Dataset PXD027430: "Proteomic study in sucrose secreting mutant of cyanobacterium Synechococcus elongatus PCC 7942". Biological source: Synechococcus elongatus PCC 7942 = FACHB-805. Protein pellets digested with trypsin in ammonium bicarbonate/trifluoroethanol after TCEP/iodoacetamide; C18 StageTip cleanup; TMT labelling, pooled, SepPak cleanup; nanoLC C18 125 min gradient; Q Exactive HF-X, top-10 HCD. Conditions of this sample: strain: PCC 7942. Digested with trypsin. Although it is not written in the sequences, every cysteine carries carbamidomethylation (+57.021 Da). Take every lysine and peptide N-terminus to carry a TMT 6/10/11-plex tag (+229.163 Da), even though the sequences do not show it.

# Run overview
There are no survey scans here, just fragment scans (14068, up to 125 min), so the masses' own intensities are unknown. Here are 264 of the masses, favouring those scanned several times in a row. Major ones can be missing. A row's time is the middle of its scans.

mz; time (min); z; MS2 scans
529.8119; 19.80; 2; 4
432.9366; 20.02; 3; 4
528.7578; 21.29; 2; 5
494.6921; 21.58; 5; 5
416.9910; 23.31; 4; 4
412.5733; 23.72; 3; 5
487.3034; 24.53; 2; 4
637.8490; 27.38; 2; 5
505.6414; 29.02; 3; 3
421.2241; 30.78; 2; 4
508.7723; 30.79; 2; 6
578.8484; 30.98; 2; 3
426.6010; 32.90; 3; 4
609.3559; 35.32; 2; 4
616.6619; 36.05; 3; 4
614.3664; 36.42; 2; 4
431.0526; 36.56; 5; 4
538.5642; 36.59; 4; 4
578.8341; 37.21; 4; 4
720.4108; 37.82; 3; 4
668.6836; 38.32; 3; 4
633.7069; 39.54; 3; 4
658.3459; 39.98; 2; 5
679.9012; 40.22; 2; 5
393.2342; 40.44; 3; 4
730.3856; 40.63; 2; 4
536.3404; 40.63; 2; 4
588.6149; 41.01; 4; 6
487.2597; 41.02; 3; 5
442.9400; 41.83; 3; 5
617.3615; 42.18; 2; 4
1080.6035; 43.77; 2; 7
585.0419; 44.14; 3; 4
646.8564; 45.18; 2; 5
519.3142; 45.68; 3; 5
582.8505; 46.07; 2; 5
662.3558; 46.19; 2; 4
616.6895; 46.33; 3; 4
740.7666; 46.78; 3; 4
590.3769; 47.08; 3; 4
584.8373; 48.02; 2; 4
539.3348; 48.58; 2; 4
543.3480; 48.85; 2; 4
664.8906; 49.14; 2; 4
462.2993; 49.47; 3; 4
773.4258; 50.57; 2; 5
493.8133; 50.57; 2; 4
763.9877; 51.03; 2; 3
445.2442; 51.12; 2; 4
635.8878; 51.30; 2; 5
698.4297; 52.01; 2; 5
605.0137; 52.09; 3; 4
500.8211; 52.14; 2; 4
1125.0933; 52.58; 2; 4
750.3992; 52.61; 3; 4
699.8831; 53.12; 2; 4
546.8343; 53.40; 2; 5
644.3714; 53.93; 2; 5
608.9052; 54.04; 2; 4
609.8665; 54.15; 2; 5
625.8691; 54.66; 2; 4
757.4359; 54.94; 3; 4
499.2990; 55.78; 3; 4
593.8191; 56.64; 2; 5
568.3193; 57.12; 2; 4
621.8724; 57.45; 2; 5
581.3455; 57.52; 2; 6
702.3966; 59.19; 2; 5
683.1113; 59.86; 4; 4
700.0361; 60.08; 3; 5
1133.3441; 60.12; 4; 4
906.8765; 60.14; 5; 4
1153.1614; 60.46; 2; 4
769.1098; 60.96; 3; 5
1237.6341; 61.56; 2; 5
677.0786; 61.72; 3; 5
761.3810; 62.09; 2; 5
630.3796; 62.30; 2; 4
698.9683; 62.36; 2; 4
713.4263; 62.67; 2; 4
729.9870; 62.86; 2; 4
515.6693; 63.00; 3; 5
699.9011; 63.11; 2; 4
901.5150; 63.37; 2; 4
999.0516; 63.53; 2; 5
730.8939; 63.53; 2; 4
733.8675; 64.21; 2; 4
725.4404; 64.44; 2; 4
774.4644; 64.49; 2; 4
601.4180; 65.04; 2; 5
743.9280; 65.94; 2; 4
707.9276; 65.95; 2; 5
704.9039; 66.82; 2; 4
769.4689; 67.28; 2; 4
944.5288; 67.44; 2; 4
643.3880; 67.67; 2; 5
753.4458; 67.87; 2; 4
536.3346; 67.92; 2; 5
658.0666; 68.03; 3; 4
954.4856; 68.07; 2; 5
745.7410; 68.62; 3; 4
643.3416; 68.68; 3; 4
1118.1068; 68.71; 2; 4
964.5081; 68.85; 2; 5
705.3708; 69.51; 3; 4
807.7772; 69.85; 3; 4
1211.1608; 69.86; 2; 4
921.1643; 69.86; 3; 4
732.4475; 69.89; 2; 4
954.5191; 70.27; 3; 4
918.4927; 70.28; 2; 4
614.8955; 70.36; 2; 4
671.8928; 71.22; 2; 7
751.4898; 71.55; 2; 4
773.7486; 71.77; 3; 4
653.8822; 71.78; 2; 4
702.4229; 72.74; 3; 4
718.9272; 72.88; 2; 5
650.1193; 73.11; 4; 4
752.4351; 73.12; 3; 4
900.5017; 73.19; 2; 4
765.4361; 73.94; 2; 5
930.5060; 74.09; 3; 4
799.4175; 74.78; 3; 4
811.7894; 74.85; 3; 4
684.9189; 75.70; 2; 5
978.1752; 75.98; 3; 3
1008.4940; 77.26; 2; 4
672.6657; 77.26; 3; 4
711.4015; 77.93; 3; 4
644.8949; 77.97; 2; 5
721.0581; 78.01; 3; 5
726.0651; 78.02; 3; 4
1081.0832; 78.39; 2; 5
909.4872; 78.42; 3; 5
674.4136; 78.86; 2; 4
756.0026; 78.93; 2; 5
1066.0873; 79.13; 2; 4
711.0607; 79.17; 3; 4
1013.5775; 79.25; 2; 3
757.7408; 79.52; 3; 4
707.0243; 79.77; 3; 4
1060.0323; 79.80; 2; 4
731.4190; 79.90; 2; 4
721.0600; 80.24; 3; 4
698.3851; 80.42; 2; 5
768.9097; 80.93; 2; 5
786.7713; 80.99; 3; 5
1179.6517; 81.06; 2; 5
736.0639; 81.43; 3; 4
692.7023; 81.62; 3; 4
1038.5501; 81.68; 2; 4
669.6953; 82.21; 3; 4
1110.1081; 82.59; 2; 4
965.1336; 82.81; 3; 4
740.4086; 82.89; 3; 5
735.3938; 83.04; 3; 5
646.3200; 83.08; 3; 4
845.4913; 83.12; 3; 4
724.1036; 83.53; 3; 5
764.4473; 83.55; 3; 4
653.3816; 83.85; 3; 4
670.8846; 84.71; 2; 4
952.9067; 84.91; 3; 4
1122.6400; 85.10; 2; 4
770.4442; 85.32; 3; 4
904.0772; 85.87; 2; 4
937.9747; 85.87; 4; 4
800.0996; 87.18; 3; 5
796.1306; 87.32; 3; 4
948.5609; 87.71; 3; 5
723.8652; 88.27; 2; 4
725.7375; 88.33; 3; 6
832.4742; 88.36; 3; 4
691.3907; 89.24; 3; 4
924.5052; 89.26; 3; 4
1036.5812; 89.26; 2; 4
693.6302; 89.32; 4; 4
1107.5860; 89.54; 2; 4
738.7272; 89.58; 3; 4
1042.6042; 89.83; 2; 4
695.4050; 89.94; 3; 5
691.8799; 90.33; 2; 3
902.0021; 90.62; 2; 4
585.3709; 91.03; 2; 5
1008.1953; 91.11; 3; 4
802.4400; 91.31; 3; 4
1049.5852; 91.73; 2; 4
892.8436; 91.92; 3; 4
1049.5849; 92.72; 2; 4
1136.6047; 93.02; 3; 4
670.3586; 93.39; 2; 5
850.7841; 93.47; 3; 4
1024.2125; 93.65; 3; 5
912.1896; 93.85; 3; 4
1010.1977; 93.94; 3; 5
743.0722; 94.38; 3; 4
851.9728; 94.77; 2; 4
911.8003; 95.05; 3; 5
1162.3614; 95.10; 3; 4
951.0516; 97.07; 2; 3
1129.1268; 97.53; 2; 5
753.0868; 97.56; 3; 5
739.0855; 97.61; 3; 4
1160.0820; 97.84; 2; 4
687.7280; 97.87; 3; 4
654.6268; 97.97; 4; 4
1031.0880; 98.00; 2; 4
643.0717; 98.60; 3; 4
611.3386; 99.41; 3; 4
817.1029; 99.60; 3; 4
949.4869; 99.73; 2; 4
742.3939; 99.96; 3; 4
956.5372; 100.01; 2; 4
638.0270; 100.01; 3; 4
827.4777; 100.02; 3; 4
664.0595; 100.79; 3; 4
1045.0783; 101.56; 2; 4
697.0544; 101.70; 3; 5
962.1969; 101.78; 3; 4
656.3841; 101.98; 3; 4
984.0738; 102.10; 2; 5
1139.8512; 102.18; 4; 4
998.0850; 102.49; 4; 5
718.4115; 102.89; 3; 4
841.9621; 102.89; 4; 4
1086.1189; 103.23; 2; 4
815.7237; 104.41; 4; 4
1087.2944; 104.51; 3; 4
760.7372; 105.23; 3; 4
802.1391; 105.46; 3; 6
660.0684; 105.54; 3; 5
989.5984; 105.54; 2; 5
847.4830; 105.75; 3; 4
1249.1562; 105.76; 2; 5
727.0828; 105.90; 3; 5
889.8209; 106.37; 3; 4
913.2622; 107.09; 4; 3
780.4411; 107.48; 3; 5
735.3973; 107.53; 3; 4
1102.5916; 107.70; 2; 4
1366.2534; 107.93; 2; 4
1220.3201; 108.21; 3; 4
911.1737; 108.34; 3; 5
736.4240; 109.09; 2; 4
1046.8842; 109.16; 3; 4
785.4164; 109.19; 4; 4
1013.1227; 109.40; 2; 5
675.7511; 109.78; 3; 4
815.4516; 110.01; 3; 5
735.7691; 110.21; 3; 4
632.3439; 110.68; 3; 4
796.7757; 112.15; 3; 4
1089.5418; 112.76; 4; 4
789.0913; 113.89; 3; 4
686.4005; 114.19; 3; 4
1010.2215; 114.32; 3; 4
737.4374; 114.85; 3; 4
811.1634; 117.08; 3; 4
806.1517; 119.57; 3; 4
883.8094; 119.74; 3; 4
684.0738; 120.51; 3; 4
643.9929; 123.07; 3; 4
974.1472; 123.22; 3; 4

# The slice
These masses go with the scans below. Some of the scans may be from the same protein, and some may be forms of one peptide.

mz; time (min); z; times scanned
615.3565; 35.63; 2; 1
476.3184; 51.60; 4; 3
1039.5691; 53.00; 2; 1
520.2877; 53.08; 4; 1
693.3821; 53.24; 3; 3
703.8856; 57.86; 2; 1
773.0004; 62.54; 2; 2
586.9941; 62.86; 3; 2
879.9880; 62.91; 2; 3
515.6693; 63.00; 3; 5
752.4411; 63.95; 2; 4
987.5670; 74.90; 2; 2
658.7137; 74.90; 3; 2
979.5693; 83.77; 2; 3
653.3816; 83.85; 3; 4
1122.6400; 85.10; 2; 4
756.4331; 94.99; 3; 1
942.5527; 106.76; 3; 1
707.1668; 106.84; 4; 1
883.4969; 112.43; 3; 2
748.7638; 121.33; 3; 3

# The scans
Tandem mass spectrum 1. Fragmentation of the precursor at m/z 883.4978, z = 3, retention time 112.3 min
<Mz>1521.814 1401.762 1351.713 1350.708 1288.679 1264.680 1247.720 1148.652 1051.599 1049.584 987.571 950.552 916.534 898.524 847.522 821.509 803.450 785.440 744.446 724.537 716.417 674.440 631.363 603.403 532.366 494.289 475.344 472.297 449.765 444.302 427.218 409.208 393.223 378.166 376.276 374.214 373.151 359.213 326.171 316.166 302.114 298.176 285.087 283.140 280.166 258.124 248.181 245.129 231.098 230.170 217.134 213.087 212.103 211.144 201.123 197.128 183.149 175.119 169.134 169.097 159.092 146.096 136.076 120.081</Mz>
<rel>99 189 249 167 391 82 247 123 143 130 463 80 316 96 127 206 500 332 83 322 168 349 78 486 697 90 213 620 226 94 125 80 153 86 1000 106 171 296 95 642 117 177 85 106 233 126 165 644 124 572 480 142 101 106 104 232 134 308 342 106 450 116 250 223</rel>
Call: EIPFSIAWDLPVTEFAAGVK (prob. 99%)
Source protein: Bile acid beta-glucosidase (Synpcc7942_0854, Q31PY5)
Identified fragments: 120.081 (immonium F), 159.092 (immonium W), 169.134 (internal-PV-CO), 183.149 (internal-IP-CO), 197.128 (internal-PV), 201.123 (internal-SI), 211.144 (internal-IP), 213.087 (internal-TE-H2O), 217.134 (internal-PF-CO), 230.170 (intact tag), 231.098 (internal-TE), 245.129 (internal-PF), 258.124 (internal-AW), 280.166 (internal-PVT-H2O), 298.176 (internal-PVT), 302.114 (internal-WD), 326.171 (internal-DLP), 359.213 (b1), 373.151 (internal-AWD), 376.276 (y1), 378.166 (internal-TEF), 427.218 (internal-PVTE), 444.302 (a2), 472.297 (b2), 475.344 (y2), 532.366 (y3), 603.403 (y4), 674.440 (y5), 716.417 (b4), 785.440 (b5-H2O), 803.450 (b5), 821.509 (y6), 898.524 (b6-H2O), 916.534 (b6), 950.552 (y7), 987.571 (b7), 1051.599 (y8), 1247.720 (y10), 1288.679 (b9), 1401.762 (b10)

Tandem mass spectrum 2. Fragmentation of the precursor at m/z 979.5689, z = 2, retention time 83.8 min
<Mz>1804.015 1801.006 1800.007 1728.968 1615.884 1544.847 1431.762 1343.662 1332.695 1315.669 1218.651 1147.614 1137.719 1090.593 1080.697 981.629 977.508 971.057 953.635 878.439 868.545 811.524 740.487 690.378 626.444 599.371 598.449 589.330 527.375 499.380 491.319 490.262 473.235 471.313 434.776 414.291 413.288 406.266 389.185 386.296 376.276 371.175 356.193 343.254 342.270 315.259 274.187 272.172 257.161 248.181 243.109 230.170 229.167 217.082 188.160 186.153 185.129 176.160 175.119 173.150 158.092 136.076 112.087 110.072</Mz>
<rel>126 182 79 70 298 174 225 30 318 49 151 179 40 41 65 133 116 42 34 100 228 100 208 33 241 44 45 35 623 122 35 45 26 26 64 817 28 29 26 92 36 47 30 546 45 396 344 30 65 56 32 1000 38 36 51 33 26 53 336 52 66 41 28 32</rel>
Call: IALVNAGIVGMTVSEVR (prob. 99%)
Source protein: Nitrogen regulatory protein P-II (glnB, P0A3F4)
Identified fragments: 112.087 (immonium R-NH3), 158.092 (y1-NH3), 175.119 (y1), 185.129 (internal-AL), 217.082 (internal-SE), 230.170 (intact tag), 243.109 (internal-NAG), 257.161 (y2-NH3), 274.187 (y2), 315.259 (a1), 343.254 (b1), 356.193 (internal-NAGI), 386.296 (a2), 389.185 (internal-VGMT), 414.291 (b2), 473.235 (y4-NH3), 490.262 (y4), 499.380 (a3), 527.375 (b3), 589.330 (y5), 598.449 (a4), 626.444 (b4), 690.378 (y6), 740.487 (b5), 811.524 (b6), 868.545 (b7), 878.439 (y8), 953.635 (a8), 971.057 (parent-NH3^2+), 977.508 (y9), 981.629 (b8), 1080.697 (b9), 1090.593 (y10), 1137.719 (b10), 1147.614 (y11), 1218.651 (y12), 1315.669 (y13-NH3), 1332.695 (y13), 1431.762 (y14), 1544.847 (y15), 1615.884 (y16)

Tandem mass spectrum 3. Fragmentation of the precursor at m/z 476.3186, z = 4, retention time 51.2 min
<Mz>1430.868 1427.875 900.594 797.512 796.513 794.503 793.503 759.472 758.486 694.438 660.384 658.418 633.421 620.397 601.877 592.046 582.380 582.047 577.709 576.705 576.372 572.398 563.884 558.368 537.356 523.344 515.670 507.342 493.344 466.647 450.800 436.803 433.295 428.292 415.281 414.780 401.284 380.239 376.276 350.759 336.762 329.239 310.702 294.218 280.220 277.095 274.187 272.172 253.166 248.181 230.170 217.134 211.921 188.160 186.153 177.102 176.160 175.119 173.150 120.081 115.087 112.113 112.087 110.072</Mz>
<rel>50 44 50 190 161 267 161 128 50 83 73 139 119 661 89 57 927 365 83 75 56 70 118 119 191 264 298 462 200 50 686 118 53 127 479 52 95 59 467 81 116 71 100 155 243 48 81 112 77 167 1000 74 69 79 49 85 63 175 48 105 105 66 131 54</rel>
Call: KIEAIIRPFK (prob. 99%)
Source protein: Nitrogen regulatory protein P-II (glnB, P0A3F4)
Identified fragments: 112.087 (immonium R-NH3), 120.081 (immonium F), 230.170 (intact tag), 294.218 (b1^2+), 310.702 (y3^2+), 350.759 (b2^2+), 376.276 (y1), 380.239 (y4-NH3^2+), 415.281 (b3^2+), 428.292 (b7^3+), 450.800 (b4^2+), 507.342 (b5^2+), 523.344 (y2), 537.356 (y7^2+), 563.884 (b6^2+), 601.877 (y8^2+), 620.397 (y3), 633.421 (b7-NH3^2+), 658.418 (y9^2+), 758.486 (y4-H2O), 759.472 (y4-NH3), 900.594 (b4)

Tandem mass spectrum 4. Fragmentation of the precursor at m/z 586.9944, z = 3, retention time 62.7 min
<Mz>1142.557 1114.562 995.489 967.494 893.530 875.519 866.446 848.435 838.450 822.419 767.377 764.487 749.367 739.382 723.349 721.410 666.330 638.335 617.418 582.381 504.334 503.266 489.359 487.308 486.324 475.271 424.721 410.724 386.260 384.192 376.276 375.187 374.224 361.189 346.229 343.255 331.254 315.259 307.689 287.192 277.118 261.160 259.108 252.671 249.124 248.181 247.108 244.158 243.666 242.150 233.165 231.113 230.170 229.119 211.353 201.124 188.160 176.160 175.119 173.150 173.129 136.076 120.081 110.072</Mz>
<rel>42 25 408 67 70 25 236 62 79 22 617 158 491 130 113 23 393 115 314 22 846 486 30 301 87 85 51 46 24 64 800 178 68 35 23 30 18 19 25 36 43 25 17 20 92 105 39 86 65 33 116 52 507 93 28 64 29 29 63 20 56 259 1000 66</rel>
Call: GSEYTVEFLQK (prob. 99%)
Source protein: Nitrogen regulatory protein P-II (glnB, P0A3F4)
Identified fragments: 120.081 (immonium F), 136.076 (immonium Y), 173.129 (internal-TV-CO), 201.124 (internal-TV), 229.119 (internal-VE), 230.170 (intact tag), 233.165 (internal-FL-CO), 242.150 (internal-LQ), 244.158 (y2-NH3^2+), 249.124 (internal-EF-CO), 252.671 (y2^2+), 259.108 (internal-EF-H2O), 261.160 (internal-FL), 277.118 (internal-EF), 287.192 (b1), 346.229 (a2), 374.224 (b2), 376.276 (y1), 475.271 (a3), 486.324 (y2-H2O), 487.308 (y2-NH3), 503.266 (b3), 504.334 (y2), 617.418 (y3), 638.335 (a4), 666.330 (b4), 739.382 (a5), 749.367 (b5-H2O), 764.487 (y4), 767.377 (b5), 838.450 (a6), 848.435 (b6-H2O), 866.446 (b6), 875.519 (y5-H2O), 893.530 (y5), 967.494 (a7), 995.489 (b7), 1114.562 (a8), 1142.557 (b8)

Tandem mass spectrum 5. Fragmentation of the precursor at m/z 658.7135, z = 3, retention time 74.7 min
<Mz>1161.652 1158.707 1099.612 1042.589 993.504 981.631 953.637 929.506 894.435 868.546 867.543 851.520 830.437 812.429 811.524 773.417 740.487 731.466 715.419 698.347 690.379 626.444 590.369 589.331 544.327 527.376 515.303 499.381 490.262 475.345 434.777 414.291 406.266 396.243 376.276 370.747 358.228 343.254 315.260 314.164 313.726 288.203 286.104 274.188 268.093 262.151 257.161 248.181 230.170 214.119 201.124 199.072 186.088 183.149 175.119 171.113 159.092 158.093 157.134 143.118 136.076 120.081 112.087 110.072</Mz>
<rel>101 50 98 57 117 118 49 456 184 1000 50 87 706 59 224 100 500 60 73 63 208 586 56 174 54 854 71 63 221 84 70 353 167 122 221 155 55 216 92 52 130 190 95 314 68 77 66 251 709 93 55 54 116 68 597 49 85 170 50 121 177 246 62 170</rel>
Against scan 2, the neutral mass is about 16.00 Da heavier. Shared peaks include scan 2's b6, b7, b8, y1, y2, y4, y5 and y6. Moved by the same mass: that scan's y8 to 894.435, y9 to 993.504.
Call: IALVNAGIVGM[+15.9949]TVSEVR (prob. 99%)
Source protein: Nitrogen regulatory protein P-II (glnB, P0A3F4)
Identified fragments: 112.087 (immonium R-NH3), 143.118 (internal-GI-CO), 158.093 (y1-NH3), 171.113 (internal-GI), 175.119 (y1), 186.088 (internal-NA), 201.124 (internal-TV), 214.119 (internal-VN), 230.170 (intact tag), 257.161 (y2-NH3), 274.188 (y2), 315.260 (a1), 343.254 (b1), 414.291 (b2), 490.262 (y4), 499.381 (a3), 527.376 (b3), 589.331 (y5), 626.444 (b4), 690.379 (y6), 740.487 (b5), 773.417 (y7-CH4SO), 811.524 (b6), 830.437 (y8-CH4SO), 851.520 (b7-NH3), 868.546 (b7), 894.435 (y8), 929.506 (y9-CH4SO), 953.637 (a8), 981.631 (b8), 993.504 (y9), 1042.589 (y10-CH4SO), 1099.612 (y11-CH4SO)

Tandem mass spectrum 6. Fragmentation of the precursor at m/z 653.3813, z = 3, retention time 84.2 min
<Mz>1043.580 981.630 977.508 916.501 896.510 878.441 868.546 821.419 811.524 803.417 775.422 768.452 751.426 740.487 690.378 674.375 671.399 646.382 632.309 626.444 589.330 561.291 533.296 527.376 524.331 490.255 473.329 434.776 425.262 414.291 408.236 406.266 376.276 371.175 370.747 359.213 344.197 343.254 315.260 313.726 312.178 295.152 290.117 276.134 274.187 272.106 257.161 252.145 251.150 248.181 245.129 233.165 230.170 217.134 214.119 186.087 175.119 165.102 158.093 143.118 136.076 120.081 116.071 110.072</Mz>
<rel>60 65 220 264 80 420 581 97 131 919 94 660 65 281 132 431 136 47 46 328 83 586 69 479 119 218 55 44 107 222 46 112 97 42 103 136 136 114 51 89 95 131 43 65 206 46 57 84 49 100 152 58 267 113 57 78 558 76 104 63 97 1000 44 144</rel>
The same neutral mass as scan 2, in a different charge state and at about the same time. Shared peaks include scan 2's b7, b8, y1, y2, y5, y6, y8 and y9.
Call: IALVNAGIVGMTVSEVR (prob. 99%)
Source protein: Nitrogen regulatory protein P-II (glnB, P0A3F4)
Identified fragments: 158.093 (y1-NH3), 175.119 (y1), 186.087 (internal-NA), 214.119 (internal-VN), 230.170 (intact tag), 257.161 (y2-NH3), 272.106 (internal-GMT-H2O), 274.187 (y2), 290.117 (internal-GMT), 315.260 (a1), 343.254 (b1), 414.291 (b2), 527.376 (b3), 589.330 (y5), 626.444 (b4), 690.378 (y6), 740.487 (b5), 811.524 (b6), 821.419 (y7), 868.546 (b7), 878.441 (y8), 977.508 (y9), 981.630 (b8)

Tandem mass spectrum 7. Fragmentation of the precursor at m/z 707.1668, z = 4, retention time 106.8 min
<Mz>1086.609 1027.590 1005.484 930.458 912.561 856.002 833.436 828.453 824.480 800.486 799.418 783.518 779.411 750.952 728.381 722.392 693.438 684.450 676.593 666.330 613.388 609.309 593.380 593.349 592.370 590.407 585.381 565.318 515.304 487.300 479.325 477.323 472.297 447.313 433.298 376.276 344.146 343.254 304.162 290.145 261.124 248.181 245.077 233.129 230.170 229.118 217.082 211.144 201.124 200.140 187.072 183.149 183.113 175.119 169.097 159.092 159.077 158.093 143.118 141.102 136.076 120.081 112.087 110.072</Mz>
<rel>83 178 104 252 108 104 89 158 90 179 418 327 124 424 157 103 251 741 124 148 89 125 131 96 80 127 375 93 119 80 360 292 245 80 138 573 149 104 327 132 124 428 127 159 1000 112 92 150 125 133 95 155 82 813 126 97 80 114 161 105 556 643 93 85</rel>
Call: LEIVVEDAQVDTVIDKIVAAAR (prob. 99%)
Source protein: Nitrogen regulatory protein P-II (glnB, P0A3F4)
Identified fragments: 112.087 (immonium R-NH3), 158.093 (y1-NH3), 175.119 (y1), 230.170 (intact tag), 343.254 (b1), 344.146 (internal-VED), 472.297 (b2), 479.325 (y7^2+), 487.300 (y5), 585.381 (b3), 593.380 (y9^2+), 684.450 (b4), 693.438 (y11^2+), 750.952 (y12^2+), 783.518 (b5), 800.486 (y13^2+), 856.002 (y14-NH3^2+), 912.561 (b6), 1027.590 (b7)

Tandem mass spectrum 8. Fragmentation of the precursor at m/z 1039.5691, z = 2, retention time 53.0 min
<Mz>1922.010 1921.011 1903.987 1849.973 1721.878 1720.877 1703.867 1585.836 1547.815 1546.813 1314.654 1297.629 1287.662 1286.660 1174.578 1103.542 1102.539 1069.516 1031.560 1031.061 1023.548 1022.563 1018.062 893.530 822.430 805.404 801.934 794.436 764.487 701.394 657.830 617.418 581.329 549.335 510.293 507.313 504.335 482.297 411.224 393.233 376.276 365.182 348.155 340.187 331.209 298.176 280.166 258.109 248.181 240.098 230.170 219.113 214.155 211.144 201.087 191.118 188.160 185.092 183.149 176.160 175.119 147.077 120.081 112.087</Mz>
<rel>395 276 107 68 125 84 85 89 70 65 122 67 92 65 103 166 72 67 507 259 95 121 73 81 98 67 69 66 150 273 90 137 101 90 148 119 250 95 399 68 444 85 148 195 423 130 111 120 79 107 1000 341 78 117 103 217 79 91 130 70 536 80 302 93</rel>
Against scan 4, this peptide measures about 319.16 Da heavier. The peaks in common include scan 4's y1, y2, y3, y4 and y5. Moved by the same mass: scan 4's b3 to 822.430 (b5 here), b7 to 1314.654 (b9 here).
Call: YRGSEYTVEFLQK (prob. 99%)
Source protein: Nitrogen regulatory protein P-II (glnB, P0A3F4)
Identified fragments: 112.087 (immonium R-NH3), 120.081 (immonium F), 230.170 (intact tag), 376.276 (y1), 393.233 (b1), 504.335 (y2), 549.335 (b2), 617.418 (y3), 657.830 (b9^2+), 764.487 (y4), 794.436 (a5), 805.404 (b5-NH3), 822.430 (b5), 893.530 (y5), 1031.061 (parent-NH3^2+), 1031.560 (parent-NH3^2+ isotope), 1069.516 (b7-NH3), 1286.660 (a9), 1287.662 (a9 isotope), 1297.629 (b9-NH3), 1314.654 (b9)

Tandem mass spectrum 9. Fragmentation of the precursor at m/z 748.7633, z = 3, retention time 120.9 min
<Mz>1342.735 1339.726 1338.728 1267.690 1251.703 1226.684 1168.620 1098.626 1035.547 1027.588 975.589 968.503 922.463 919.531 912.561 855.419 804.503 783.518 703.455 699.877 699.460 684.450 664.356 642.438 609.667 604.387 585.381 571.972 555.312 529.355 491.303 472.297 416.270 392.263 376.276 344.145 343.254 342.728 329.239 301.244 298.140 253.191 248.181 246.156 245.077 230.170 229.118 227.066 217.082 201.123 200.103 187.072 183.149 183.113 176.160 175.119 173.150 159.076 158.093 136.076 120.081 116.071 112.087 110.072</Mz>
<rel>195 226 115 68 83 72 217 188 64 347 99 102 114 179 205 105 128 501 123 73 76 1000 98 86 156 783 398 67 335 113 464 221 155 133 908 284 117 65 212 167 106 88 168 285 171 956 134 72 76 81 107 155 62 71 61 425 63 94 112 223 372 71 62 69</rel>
Against scan 7, this peptide measures about 581.37 Da lighter. Shared peaks include that scan's b1, b2, b3, b4, b5, b6 and b7.
Call: LEIVVEDAQVDTVIDK (prob. 99%)
Source protein: Nitrogen regulatory protein P-II (glnB, P0A3F4)
Identified fragments: 159.076 (internal-DA-CO), 183.113 (internal-TV-H2O), 187.072 (internal-DA), 200.103 (internal-AQ), 201.123 (internal-TV), 217.082 (internal-DT), 227.066 (internal-ED-H2O), 229.118 (internal-VE), 230.170 (intact tag), 245.077 (internal-ED), 246.156 (y2^2+), 343.254 (b1), 344.145 (internal-VED), 376.276 (y1), 472.297 (b2), 491.303 (y2), 585.381 (b3), 604.387 (y3), 684.450 (b4), 703.455 (y4), 783.518 (b5), 804.503 (y5), 912.561 (b6), 919.531 (y6), 1027.588 (b7), 1098.626 (b8), 1226.684 (b9)

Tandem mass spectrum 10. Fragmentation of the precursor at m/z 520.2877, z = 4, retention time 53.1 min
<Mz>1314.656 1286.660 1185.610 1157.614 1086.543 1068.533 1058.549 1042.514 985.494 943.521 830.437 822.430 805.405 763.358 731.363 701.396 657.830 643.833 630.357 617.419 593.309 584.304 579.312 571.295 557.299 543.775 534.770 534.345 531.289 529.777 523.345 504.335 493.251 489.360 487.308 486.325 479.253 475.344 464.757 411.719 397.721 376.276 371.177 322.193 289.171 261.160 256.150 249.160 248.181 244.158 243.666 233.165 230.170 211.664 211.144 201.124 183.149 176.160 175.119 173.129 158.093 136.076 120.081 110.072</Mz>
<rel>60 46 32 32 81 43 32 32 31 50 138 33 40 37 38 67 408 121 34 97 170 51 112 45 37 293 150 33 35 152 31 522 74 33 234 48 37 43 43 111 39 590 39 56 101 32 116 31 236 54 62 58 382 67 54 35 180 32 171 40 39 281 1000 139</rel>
The same neutral mass as scan 8, in a different charge state and at about the same time. Shared peaks include scan 8's b5, b9, b9^2+, y1, y2 and y3.
Call: YRGSEYTVEFLQK (prob. 99%)
Source protein: Nitrogen regulatory protein P-II (glnB, P0A3F4)
Identified fragments: 120.081 (immonium F), 136.076 (immonium Y), 173.129 (internal-TV-CO), 201.124 (internal-TV), 230.170 (intact tag), 233.165 (internal-FL-CO), 244.158 (y2-NH3^2+), 261.160 (internal-FL), 376.276 (y1), 411.719 (b5^2+), 486.325 (y2-H2O), 487.308 (y2-NH3), 493.251 (b6^2+), 504.335 (y2), 534.770 (b7-H2O^2+), 543.775 (b7^2+), 584.304 (b8-H2O^2+), 593.309 (b8^2+), 617.419 (y3), 657.830 (b9^2+), 731.363 (b10^2+), 805.405 (b5-NH3), 822.430 (b5), 985.494 (b6), 1058.549 (a7), 1068.533 (b7-H2O), 1086.543 (b7), 1157.614 (a8), 1185.610 (b8), 1286.660 (a9), 1314.656 (b9)

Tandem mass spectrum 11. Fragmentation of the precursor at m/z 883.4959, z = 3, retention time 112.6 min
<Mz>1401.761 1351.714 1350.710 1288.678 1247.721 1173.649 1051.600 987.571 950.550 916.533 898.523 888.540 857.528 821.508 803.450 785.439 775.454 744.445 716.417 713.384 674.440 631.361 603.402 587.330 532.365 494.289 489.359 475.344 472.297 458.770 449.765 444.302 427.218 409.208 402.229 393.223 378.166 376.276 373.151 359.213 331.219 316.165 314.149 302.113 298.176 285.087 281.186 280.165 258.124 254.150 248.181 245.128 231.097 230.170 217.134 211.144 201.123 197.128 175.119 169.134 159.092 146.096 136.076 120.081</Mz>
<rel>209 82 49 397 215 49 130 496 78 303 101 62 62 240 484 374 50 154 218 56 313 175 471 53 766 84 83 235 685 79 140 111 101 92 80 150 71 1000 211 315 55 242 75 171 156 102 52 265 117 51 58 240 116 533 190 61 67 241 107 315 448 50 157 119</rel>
Same precursor as scan 1 and at about the same time. Shared peaks include that scan's y2, y3, y4, y5, y6, y7, y8 and y10.
Call: EIPFSIAWDLPVTEFAAGVK (prob. 99%)
Source protein: Bile acid beta-glucosidase (Synpcc7942_0854, Q31PY5)
Identified fragments: 120.081 (immonium F), 159.092 (immonium W), 169.134 (internal-PV-CO), 197.128 (internal-PV), 201.123 (internal-SI), 211.144 (internal-IP), 217.134 (internal-PF-CO), 230.170 (intact tag), 231.097 (internal-TE), 245.128 (internal-PF), 258.124 (internal-AW), 280.165 (internal-PVT-H2O), 298.176 (internal-PVT), 302.113 (internal-WD), 331.219 (a1), 359.213 (b1), 373.151 (internal-AWD), 376.276 (y1), 378.166 (internal-TEF), 427.218 (internal-PVTE), 444.302 (a2), 472.297 (b2), 475.344 (y2), 532.365 (y3), 603.402 (y4), 674.440 (y5), 716.417 (b4), 775.454 (a5), 785.439 (b5-H2O), 803.450 (b5), 821.508 (y6), 888.540 (a6), 898.523 (b6-H2O), 916.533 (b6), 950.550 (y7), 987.571 (b7), 1051.600 (y8), 1173.649 (b8), 1247.721 (y10), 1288.678 (b9), 1401.761 (b10)

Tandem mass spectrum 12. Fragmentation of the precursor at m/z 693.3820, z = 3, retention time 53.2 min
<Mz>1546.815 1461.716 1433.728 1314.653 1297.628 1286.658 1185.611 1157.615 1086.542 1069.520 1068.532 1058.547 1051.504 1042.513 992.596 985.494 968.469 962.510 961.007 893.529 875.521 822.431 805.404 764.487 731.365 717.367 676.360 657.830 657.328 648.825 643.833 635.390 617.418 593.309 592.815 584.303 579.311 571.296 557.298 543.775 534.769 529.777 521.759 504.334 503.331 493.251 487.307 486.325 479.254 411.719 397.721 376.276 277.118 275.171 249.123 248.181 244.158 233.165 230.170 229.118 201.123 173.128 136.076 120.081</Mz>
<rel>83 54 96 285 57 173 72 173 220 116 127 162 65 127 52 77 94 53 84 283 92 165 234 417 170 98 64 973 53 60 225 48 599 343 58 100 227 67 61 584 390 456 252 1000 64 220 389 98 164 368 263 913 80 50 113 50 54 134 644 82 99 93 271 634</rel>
Same neutral mass as scan 8, in a different charge state and at about the same time. The peaks in common include that scan's b5, b9, b9^2+, y1, y2, y3, y4 and y5.
Call: YRGSEYTVEFLQK (prob. 99%)
Source protein: Nitrogen regulatory protein P-II (glnB, P0A3F4)
Identified fragments: 120.081 (immonium F), 136.076 (immonium Y), 173.128 (internal-TV-CO), 201.123 (internal-TV), 229.118 (internal-VE), 230.170 (intact tag), 244.158 (y2-NH3^2+), 249.123 (internal-EF-CO), 275.171 (b2^2+), 277.118 (internal-EF), 376.276 (y1), 411.719 (b5^2+), 486.325 (y2-H2O), 487.307 (y2-NH3), 493.251 (b6^2+), 504.334 (y2), 534.769 (b7-H2O^2+), 543.775 (b7^2+), 584.303 (b8-H2O^2+), 593.309 (b8^2+), 617.418 (y3), 648.825 (b9-H2O^2+), 657.830 (b9^2+), 676.360 (b4-NH3), 731.365 (b10^2+), 764.487 (y4), 805.404 (b5-NH3), 822.431 (b5), 875.521 (y5-H2O), 893.529 (y5), 968.469 (b6-NH3), 985.494 (b6), 992.596 (y6), 1058.547 (a7), 1068.532 (b7-H2O), 1069.520 (b7-NH3), 1086.542 (b7), 1157.615 (a8), 1185.611 (b8), 1286.658 (a9), 1297.628 (b9-NH3), 1314.653 (b9), 1433.728 (a10), 1461.716 (b10)

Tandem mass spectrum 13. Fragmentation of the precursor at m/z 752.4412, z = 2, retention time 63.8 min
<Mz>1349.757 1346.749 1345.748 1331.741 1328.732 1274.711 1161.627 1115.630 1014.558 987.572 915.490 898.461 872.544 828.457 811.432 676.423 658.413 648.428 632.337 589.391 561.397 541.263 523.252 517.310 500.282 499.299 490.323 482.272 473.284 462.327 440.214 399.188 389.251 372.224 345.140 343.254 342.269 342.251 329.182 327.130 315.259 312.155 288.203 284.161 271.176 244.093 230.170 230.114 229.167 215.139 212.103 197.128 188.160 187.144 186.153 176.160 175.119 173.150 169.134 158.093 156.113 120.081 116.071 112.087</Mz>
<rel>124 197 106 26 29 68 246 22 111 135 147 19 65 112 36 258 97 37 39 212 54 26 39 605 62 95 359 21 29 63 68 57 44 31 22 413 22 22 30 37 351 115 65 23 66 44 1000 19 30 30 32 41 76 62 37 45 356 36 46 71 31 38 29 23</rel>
Call: IFVSPVDQTIR (prob. 99%)
Source protein: Nitrogen regulatory protein P-II (glnB, P0A3F4)
Identified fragments: 112.087 (immonium R-NH3), 120.081 (immonium F), 158.093 (y1-NH3), 169.134 (internal-PV-CO), 175.119 (y1), 187.144 (internal-TI-CO), 197.128 (internal-PV), 212.103 (internal-QT-H2O), 215.139 (internal-TI), 230.114 (internal-QT), 230.170 (intact tag), 244.093 (internal-DQ), 271.176 (y2-NH3), 284.161 (internal-VSP), 288.203 (y2), 312.155 (internal-PVD), 315.259 (a1), 327.130 (internal-DQT-H2O), 343.254 (b1), 345.140 (internal-DQT), 372.224 (y3-NH3), 389.251 (y3), 399.188 (internal-SPVD), 440.214 (internal-PVDQ), 462.327 (a2), 490.323 (b2), 499.299 (y4-H2O), 500.282 (y4-NH3), 517.310 (y4), 541.263 (internal-PVDQT), 561.397 (a3), 589.391 (b3), 632.337 (y5), 648.428 (a4), 658.413 (b4-H2O), 676.423 (b4), 811.432 (y7-NH3), 828.457 (y7), 872.544 (b6), 898.461 (y8-NH3), 915.490 (y8), 987.572 (b7), 1014.558 (y9), 1115.630 (b8), 1161.627 (y10)

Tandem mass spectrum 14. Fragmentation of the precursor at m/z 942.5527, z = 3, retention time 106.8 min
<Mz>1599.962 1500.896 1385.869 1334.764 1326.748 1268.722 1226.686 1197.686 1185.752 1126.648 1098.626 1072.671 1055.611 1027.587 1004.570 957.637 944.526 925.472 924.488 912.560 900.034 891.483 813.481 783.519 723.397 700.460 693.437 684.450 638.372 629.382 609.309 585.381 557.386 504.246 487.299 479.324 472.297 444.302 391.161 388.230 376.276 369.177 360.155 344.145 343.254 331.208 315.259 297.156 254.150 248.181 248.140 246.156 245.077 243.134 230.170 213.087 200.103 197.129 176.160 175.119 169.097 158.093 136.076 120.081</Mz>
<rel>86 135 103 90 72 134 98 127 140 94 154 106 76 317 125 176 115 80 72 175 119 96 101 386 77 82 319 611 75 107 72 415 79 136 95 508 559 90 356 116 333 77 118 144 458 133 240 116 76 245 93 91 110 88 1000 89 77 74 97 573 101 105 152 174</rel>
The same neutral mass as scan 7, at another charge and at about the same time. Recurring here: scan 7's b4, b5, b6, b7, y1, y5, y7^2+ and y11^2+.
Call: LEIVVEDAQVDTVIDKIVAAAR (prob. 99%)
Source protein: Nitrogen regulatory protein P-II (glnB, P0A3F4)
Identified fragments: 158.093 (y1-NH3), 175.119 (y1), 200.103 (internal-AQ), 230.170 (intact tag), 243.134 (internal-EI), 245.077 (internal-ED), 246.156 (y2), 315.259 (a1), 343.254 (b1), 344.145 (internal-VED), 388.230 (y4), 444.302 (a2), 472.297 (b2), 479.324 (y7^2+), 487.299 (y5), 557.386 (a3), 585.381 (b3), 684.450 (b4), 693.437 (y11^2+), 783.519 (b5), 900.034 (y15^2+), 912.560 (b6), 957.637 (y7), 1027.587 (b7), 1072.671 (y8), 1098.626 (b8), 1185.752 (y9), 1226.686 (b9), 1385.869 (y11), 1500.896 (y12), 1599.962 (y13)

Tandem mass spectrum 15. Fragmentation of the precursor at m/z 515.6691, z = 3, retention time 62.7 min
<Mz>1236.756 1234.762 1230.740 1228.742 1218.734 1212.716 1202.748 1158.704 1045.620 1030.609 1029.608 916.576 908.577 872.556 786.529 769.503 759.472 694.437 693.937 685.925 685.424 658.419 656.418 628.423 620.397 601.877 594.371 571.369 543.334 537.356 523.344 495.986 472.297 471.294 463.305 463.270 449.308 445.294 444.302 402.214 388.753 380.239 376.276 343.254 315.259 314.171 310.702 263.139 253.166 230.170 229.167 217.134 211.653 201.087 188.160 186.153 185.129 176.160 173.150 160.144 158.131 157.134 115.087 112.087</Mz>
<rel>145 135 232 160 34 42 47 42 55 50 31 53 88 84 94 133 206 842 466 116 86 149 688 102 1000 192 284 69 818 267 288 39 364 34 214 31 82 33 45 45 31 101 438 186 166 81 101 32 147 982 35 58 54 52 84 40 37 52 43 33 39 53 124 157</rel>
Relative to scan 3, the neutral mass is about 357.26 Da lighter. Recurring here: scan 3's y1, y2, y3, y3^2+, y7^2+ and y8^2+. Moved by the same mass: scan 3's b4 to 543.334 (b3 here).
Call: IEAIIRPFK (prob. 99%)
Source protein: Nitrogen regulatory protein P-II (glnB, P0A3F4)
Identified fragments: 112.087 (immonium R-NH3), 157.134 (internal-AI-CO), 185.129 (internal-AI), 201.087 (internal-EA), 230.170 (intact tag), 310.702 (y3^2+), 314.171 (internal-EAI), 315.259 (a1), 343.254 (b1), 376.276 (y1), 380.239 (y4-NH3^2+), 388.753 (y4^2+), 444.302 (a2), 445.294 (y5^2+), 463.305 (b6^2+), 472.297 (b2), 523.344 (y2), 537.356 (y7^2+), 543.334 (b3), 601.877 (y8^2+), 620.397 (y3), 628.423 (a4), 656.418 (b4), 759.472 (y4-NH3), 769.503 (b5), 872.556 (y5-NH3), 908.577 (b6-NH3), 1202.748 (y8)

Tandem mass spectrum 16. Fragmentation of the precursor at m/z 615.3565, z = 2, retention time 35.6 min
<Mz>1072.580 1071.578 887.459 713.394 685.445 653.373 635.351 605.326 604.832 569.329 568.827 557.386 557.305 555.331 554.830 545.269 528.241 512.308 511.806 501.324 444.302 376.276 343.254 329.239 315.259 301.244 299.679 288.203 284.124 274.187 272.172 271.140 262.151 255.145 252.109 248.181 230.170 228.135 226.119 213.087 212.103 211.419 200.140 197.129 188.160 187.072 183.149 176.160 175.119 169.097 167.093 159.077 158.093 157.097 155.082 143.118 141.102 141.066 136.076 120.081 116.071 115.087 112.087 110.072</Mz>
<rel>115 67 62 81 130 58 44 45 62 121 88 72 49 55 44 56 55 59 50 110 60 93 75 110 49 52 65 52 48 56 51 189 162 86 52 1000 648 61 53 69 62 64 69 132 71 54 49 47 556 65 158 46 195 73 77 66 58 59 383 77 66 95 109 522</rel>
Call: LTLQPGESR (prob. 99%)
Source protein: Bile acid beta-glucosidase (Synpcc7942_0854, Q31PY5)
Identified fragments: 112.087 (immonium R-NH3), 158.093 (y1-NH3), 175.119 (y1), 230.170 (intact tag), 262.151 (y2), 315.259 (a1), 343.254 (b1), 444.302 (b2), 528.241 (y5-NH3), 545.269 (y5), 557.386 (b3), 685.445 (b4), 887.459 (y8)

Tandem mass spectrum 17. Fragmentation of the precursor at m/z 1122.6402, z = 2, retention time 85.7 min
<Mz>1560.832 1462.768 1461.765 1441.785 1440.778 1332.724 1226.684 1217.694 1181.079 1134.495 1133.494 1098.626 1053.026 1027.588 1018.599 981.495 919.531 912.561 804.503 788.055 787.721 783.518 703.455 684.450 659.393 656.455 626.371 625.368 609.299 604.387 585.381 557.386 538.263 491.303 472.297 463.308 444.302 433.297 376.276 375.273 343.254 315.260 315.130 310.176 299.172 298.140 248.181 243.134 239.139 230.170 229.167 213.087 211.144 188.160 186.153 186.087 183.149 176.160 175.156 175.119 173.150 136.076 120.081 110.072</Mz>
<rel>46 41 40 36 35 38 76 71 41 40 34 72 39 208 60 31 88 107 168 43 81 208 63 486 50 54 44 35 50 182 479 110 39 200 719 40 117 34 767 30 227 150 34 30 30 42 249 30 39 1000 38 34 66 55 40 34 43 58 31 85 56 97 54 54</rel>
The same neutral mass as scan 9, at another charge, but 35 min earlier. Recurring here: scan 9's b8, b9, y1, y2, y3, y4, y5 and y6.
Call: LEIVVEDAQVDTVIDK (prob. 99%)
Source protein: Nitrogen regulatory protein P-II (glnB, P0A3F4)
Identified fragments: 230.170 (intact tag), 243.134 (internal-EI), 299.172 (internal-AQV), 315.130 (internal-DAQ), 315.260 (a1), 343.254 (b1), 376.276 (y1), 444.302 (a2), 472.297 (b2), 491.303 (y2), 557.386 (a3), 585.381 (b3), 604.387 (y3), 656.455 (a4), 684.450 (b4), 703.455 (y4), 783.518 (b5), 804.503 (y5), 912.561 (b6), 919.531 (y6), 1018.599 (y7), 1027.588 (b7), 1098.626 (b8), 1217.694 (y9), 1226.684 (b9), 1332.724 (y10), 1440.778 (b11), 1441.785 (b11 isotope), 1461.765 (y11), 1462.768 (y11 isotope), 1560.832 (y12)

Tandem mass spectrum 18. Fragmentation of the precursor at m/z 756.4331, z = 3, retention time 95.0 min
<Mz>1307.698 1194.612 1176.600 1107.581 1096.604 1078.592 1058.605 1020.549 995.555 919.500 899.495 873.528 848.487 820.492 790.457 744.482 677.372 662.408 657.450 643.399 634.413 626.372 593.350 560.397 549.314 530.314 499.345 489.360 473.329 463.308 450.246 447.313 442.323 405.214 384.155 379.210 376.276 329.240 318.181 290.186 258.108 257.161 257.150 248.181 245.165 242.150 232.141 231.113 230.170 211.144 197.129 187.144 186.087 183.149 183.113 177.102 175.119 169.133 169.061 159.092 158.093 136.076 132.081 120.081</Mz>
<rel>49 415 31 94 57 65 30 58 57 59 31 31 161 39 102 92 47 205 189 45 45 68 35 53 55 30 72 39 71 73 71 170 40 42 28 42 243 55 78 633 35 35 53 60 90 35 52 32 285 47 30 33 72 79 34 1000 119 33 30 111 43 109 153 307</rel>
Call: VIGYWFTIGQESPLAK (prob. 99%)
Source protein: Bile acid beta-glucosidase (Synpcc7942_0854, Q31PY5)
Identified fragments: 120.081 (immonium F), 136.076 (immonium Y), 159.092 (immonium W), 230.170 (intact tag), 329.240 (b1), 376.276 (y1), 442.323 (b2), 447.313 (y2), 499.345 (b3), 560.397 (y3), 634.413 (a4), 657.450 (y4), 662.408 (b4), 744.482 (y5), 820.492 (a5), 848.487 (b5), 873.528 (y6), 995.555 (b6), 1058.605 (y8), 1078.592 (b7-H2O), 1096.604 (b7)

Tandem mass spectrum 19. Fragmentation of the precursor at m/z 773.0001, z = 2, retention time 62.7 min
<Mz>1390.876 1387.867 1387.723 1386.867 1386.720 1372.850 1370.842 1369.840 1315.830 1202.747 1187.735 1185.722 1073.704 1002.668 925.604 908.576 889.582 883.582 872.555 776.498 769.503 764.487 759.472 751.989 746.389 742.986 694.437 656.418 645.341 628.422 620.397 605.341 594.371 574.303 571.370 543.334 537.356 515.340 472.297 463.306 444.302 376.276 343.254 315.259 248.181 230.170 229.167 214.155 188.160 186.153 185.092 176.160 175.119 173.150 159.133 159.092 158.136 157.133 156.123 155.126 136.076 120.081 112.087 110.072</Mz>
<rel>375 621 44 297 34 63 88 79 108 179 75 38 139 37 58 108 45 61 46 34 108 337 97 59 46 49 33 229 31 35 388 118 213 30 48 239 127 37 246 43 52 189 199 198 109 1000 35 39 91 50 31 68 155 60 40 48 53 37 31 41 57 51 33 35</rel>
The same neutral mass as scan 15, at another charge and at about the same time. Shared peaks include scan 15's b3, b4, b5, b6^2+, y1, y3, y7^2+ and y8.
Call: IEAIIRPFK (prob. 99%)
Source protein: Nitrogen regulatory protein P-II (glnB, P0A3F4)
Identified fragments: 112.087 (immonium R-NH3), 120.081 (immonium F), 230.170 (intact tag), 315.259 (a1), 343.254 (b1), 376.276 (y1), 444.302 (a2), 463.306 (b6^2+), 472.297 (b2), 515.340 (a3), 537.356 (y7^2+), 543.334 (b3), 620.397 (y3), 628.422 (a4), 656.418 (b4), 759.472 (y4-NH3), 764.487 (parent-NH3^2+), 769.503 (b5), 776.498 (y4), 872.555 (y5-NH3), 889.582 (y5), 908.576 (b6-NH3), 925.604 (b6), 1002.668 (y6), 1073.704 (y7), 1185.722 (y8-NH3), 1202.747 (y8)

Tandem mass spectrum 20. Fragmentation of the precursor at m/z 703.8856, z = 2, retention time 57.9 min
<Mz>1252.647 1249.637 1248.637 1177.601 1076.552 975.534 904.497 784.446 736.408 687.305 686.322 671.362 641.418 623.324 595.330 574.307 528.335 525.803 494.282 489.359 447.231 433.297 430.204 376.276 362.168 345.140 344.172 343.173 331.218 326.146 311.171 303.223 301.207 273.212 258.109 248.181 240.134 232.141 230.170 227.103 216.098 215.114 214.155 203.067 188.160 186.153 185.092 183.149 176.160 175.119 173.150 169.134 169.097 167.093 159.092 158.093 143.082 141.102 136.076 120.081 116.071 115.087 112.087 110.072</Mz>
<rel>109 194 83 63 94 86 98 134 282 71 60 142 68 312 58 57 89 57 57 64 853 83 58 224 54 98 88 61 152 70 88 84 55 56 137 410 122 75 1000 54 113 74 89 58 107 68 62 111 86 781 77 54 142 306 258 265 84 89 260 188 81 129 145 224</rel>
Call: TYELPAAAWR (prob. 99%)
Source protein: Bile acid beta-glucosidase (Synpcc7942_0854, Q31PY5)
Identified fragments: 112.087 (immonium R-NH3), 136.076 (immonium Y), 158.093 (y1-NH3), 159.092 (immonium W), 175.119 (y1), 230.170 (intact tag), 240.134 (internal-PAA), 303.223 (a1), 311.171 (internal-PAAA), 331.218 (b1), 344.172 (y2-NH3), 494.282 (b2), 574.307 (y5), 595.330 (a3), 623.324 (b3), 671.362 (y6), 736.408 (b4), 784.446 (y7), 904.497 (b6), 975.534 (b7), 1076.552 (y9)

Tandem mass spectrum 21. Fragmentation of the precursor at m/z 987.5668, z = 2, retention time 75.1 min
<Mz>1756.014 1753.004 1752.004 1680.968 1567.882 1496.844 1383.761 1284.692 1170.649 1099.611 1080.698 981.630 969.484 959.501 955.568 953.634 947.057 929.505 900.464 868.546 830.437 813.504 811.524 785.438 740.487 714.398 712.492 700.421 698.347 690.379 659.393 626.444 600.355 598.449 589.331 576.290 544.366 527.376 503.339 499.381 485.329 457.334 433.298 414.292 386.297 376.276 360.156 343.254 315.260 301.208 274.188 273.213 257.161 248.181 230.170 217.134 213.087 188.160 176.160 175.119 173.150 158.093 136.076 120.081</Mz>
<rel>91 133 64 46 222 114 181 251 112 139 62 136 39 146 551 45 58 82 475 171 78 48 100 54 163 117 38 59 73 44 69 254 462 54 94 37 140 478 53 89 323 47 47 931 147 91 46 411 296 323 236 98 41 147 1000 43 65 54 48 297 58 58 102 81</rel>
Same neutral mass as scan 5, in a different charge state and at about the same time. Recurring here: scan 5's b5, b6, b7, b8, y1, y2, y5 and y6.
Call: IALVNAGIVGM[+15.9949]TVSEVR (prob. 99%)
Source protein: Nitrogen regulatory protein P-II (glnB, P0A3F4)
Identified fragments: 158.093 (y1-NH3), 175.119 (y1), 230.170 (intact tag), 257.161 (y2-NH3), 274.188 (y2), 315.260 (a1), 343.254 (b1), 386.297 (a2), 414.292 (b2), 499.381 (a3), 527.376 (b3), 589.331 (y5), 598.449 (a4), 626.444 (b4), 690.379 (y6), 712.492 (a5), 740.487 (b5), 811.524 (b6), 830.437 (y8-CH4SO), 868.546 (b7), 929.505 (y9-CH4SO), 953.634 (a8), 955.568 (parent-CH4SO^2+), 981.630 (b8), 1080.698 (b9), 1099.611 (y11-CH4SO), 1170.649 (y12-CH4SO), 1284.692 (y13-CH4SO), 1383.761 (y14-CH4SO), 1496.844 (y15-CH4SO), 1567.882 (y16-CH4SO)

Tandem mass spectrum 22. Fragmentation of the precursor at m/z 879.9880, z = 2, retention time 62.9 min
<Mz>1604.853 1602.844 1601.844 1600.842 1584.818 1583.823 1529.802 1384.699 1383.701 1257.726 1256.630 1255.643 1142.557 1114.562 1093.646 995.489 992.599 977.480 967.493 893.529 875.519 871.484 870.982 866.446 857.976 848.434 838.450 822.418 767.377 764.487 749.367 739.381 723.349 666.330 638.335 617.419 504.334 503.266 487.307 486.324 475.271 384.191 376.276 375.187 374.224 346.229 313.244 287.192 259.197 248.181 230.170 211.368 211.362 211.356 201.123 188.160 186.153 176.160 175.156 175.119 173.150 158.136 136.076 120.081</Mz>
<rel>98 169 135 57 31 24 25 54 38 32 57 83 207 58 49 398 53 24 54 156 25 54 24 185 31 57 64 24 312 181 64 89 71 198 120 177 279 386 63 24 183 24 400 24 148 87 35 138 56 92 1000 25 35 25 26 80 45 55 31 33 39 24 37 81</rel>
The same neutral mass as scan 4, at another charge and at about the same time. The peaks in common include that scan's b6, b7, b8, y1, y2, y3, y4 and y5.
Call: GSEYTVEFLQK (prob. 99%)
Source protein: Nitrogen regulatory protein P-II (glnB, P0A3F4)
Identified fragments: 120.081 (immonium F), 136.076 (immonium Y), 201.123 (internal-TV), 230.170 (intact tag), 259.197 (a1), 287.192 (b1), 346.229 (a2), 374.224 (b2), 376.276 (y1), 475.271 (a3), 486.324 (y2-H2O), 487.307 (y2-NH3), 503.266 (b3), 504.334 (y2), 617.419 (y3), 638.335 (a4), 666.330 (b4), 739.381 (a5), 749.367 (b5-H2O), 764.487 (y4), 767.377 (b5), 838.450 (a6), 848.434 (b6-H2O), 866.446 (b6), 870.982 (parent-H2O^2+), 875.519 (y5-H2O), 893.529 (y5), 967.493 (a7), 977.480 (b7-H2O), 992.599 (y6), 995.489 (b7), 1093.646 (y7), 1114.562 (a8), 1142.557 (b8), 1255.643 (b9), 1383.701 (b10), 1384.699 (b10 isotope)

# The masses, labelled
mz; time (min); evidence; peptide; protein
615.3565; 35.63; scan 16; LTLQPGESR; Bile acid beta-glucosidase (Q31PY5)
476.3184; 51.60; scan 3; KIEAIIRPFK; glnB
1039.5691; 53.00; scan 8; YRGSEYTVEFLQK; glnB
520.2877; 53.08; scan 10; YRGSEYTVEFLQK; glnB
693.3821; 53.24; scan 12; YRGSEYTVEFLQK; glnB
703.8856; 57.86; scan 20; TYELPAAAWR; Bile acid beta-glucosidase (Q31PY5)
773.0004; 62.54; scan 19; IEAIIRPFK; glnB
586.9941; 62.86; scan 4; GSEYTVEFLQK; glnB
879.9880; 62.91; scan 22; GSEYTVEFLQK; glnB
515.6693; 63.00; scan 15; IEAIIRPFK; glnB
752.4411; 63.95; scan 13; IFVSPVDQTIR; glnB
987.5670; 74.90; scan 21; IALVNAGIVGM[+15.9949]TVSEVR; glnB
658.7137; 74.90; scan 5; IALVNAGIVGM[+15.9949]TVSEVR; glnB
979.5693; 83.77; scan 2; IALVNAGIVGMTVSEVR; glnB
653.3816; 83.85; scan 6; IALVNAGIVGMTVSEVR; glnB
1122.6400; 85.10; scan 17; LEIVVEDAQVDTVIDK; glnB
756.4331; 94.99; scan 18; VIGYWFTIGQESPLAK; Bile acid beta-glucosidase (Q31PY5)
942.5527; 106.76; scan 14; LEIVVEDAQVDTVIDKIVAAAR; glnB
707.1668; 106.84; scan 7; LEIVVEDAQVDTVIDKIVAAAR; glnB
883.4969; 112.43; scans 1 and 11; EIPFSIAWDLPVTEFAAGVK; Bile acid beta-glucosidase (Q31PY5)
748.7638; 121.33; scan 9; LEIVVEDAQVDTVIDK; glnB

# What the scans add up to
- Scans 1, 11, 16, 18 and 20: 4 peptides of Bile acid beta-glucosidase (Synpcc7942_0854, Q31PY5). These scans cover residues 2-11, 306-334 and 467-482 of its 798 residues.
- Scans 2, 3, 4, 5, 6, 7, 8, 9, 10, 12, 13, 14, 15, 17, 19, 21 and 22: 8 peptides of Nitrogen regulatory protein P-II (glnB, P0A3F4). These scans cover residues 3-12, 18-34, 46-58, 61-82 and 91-101 of its 112 residues.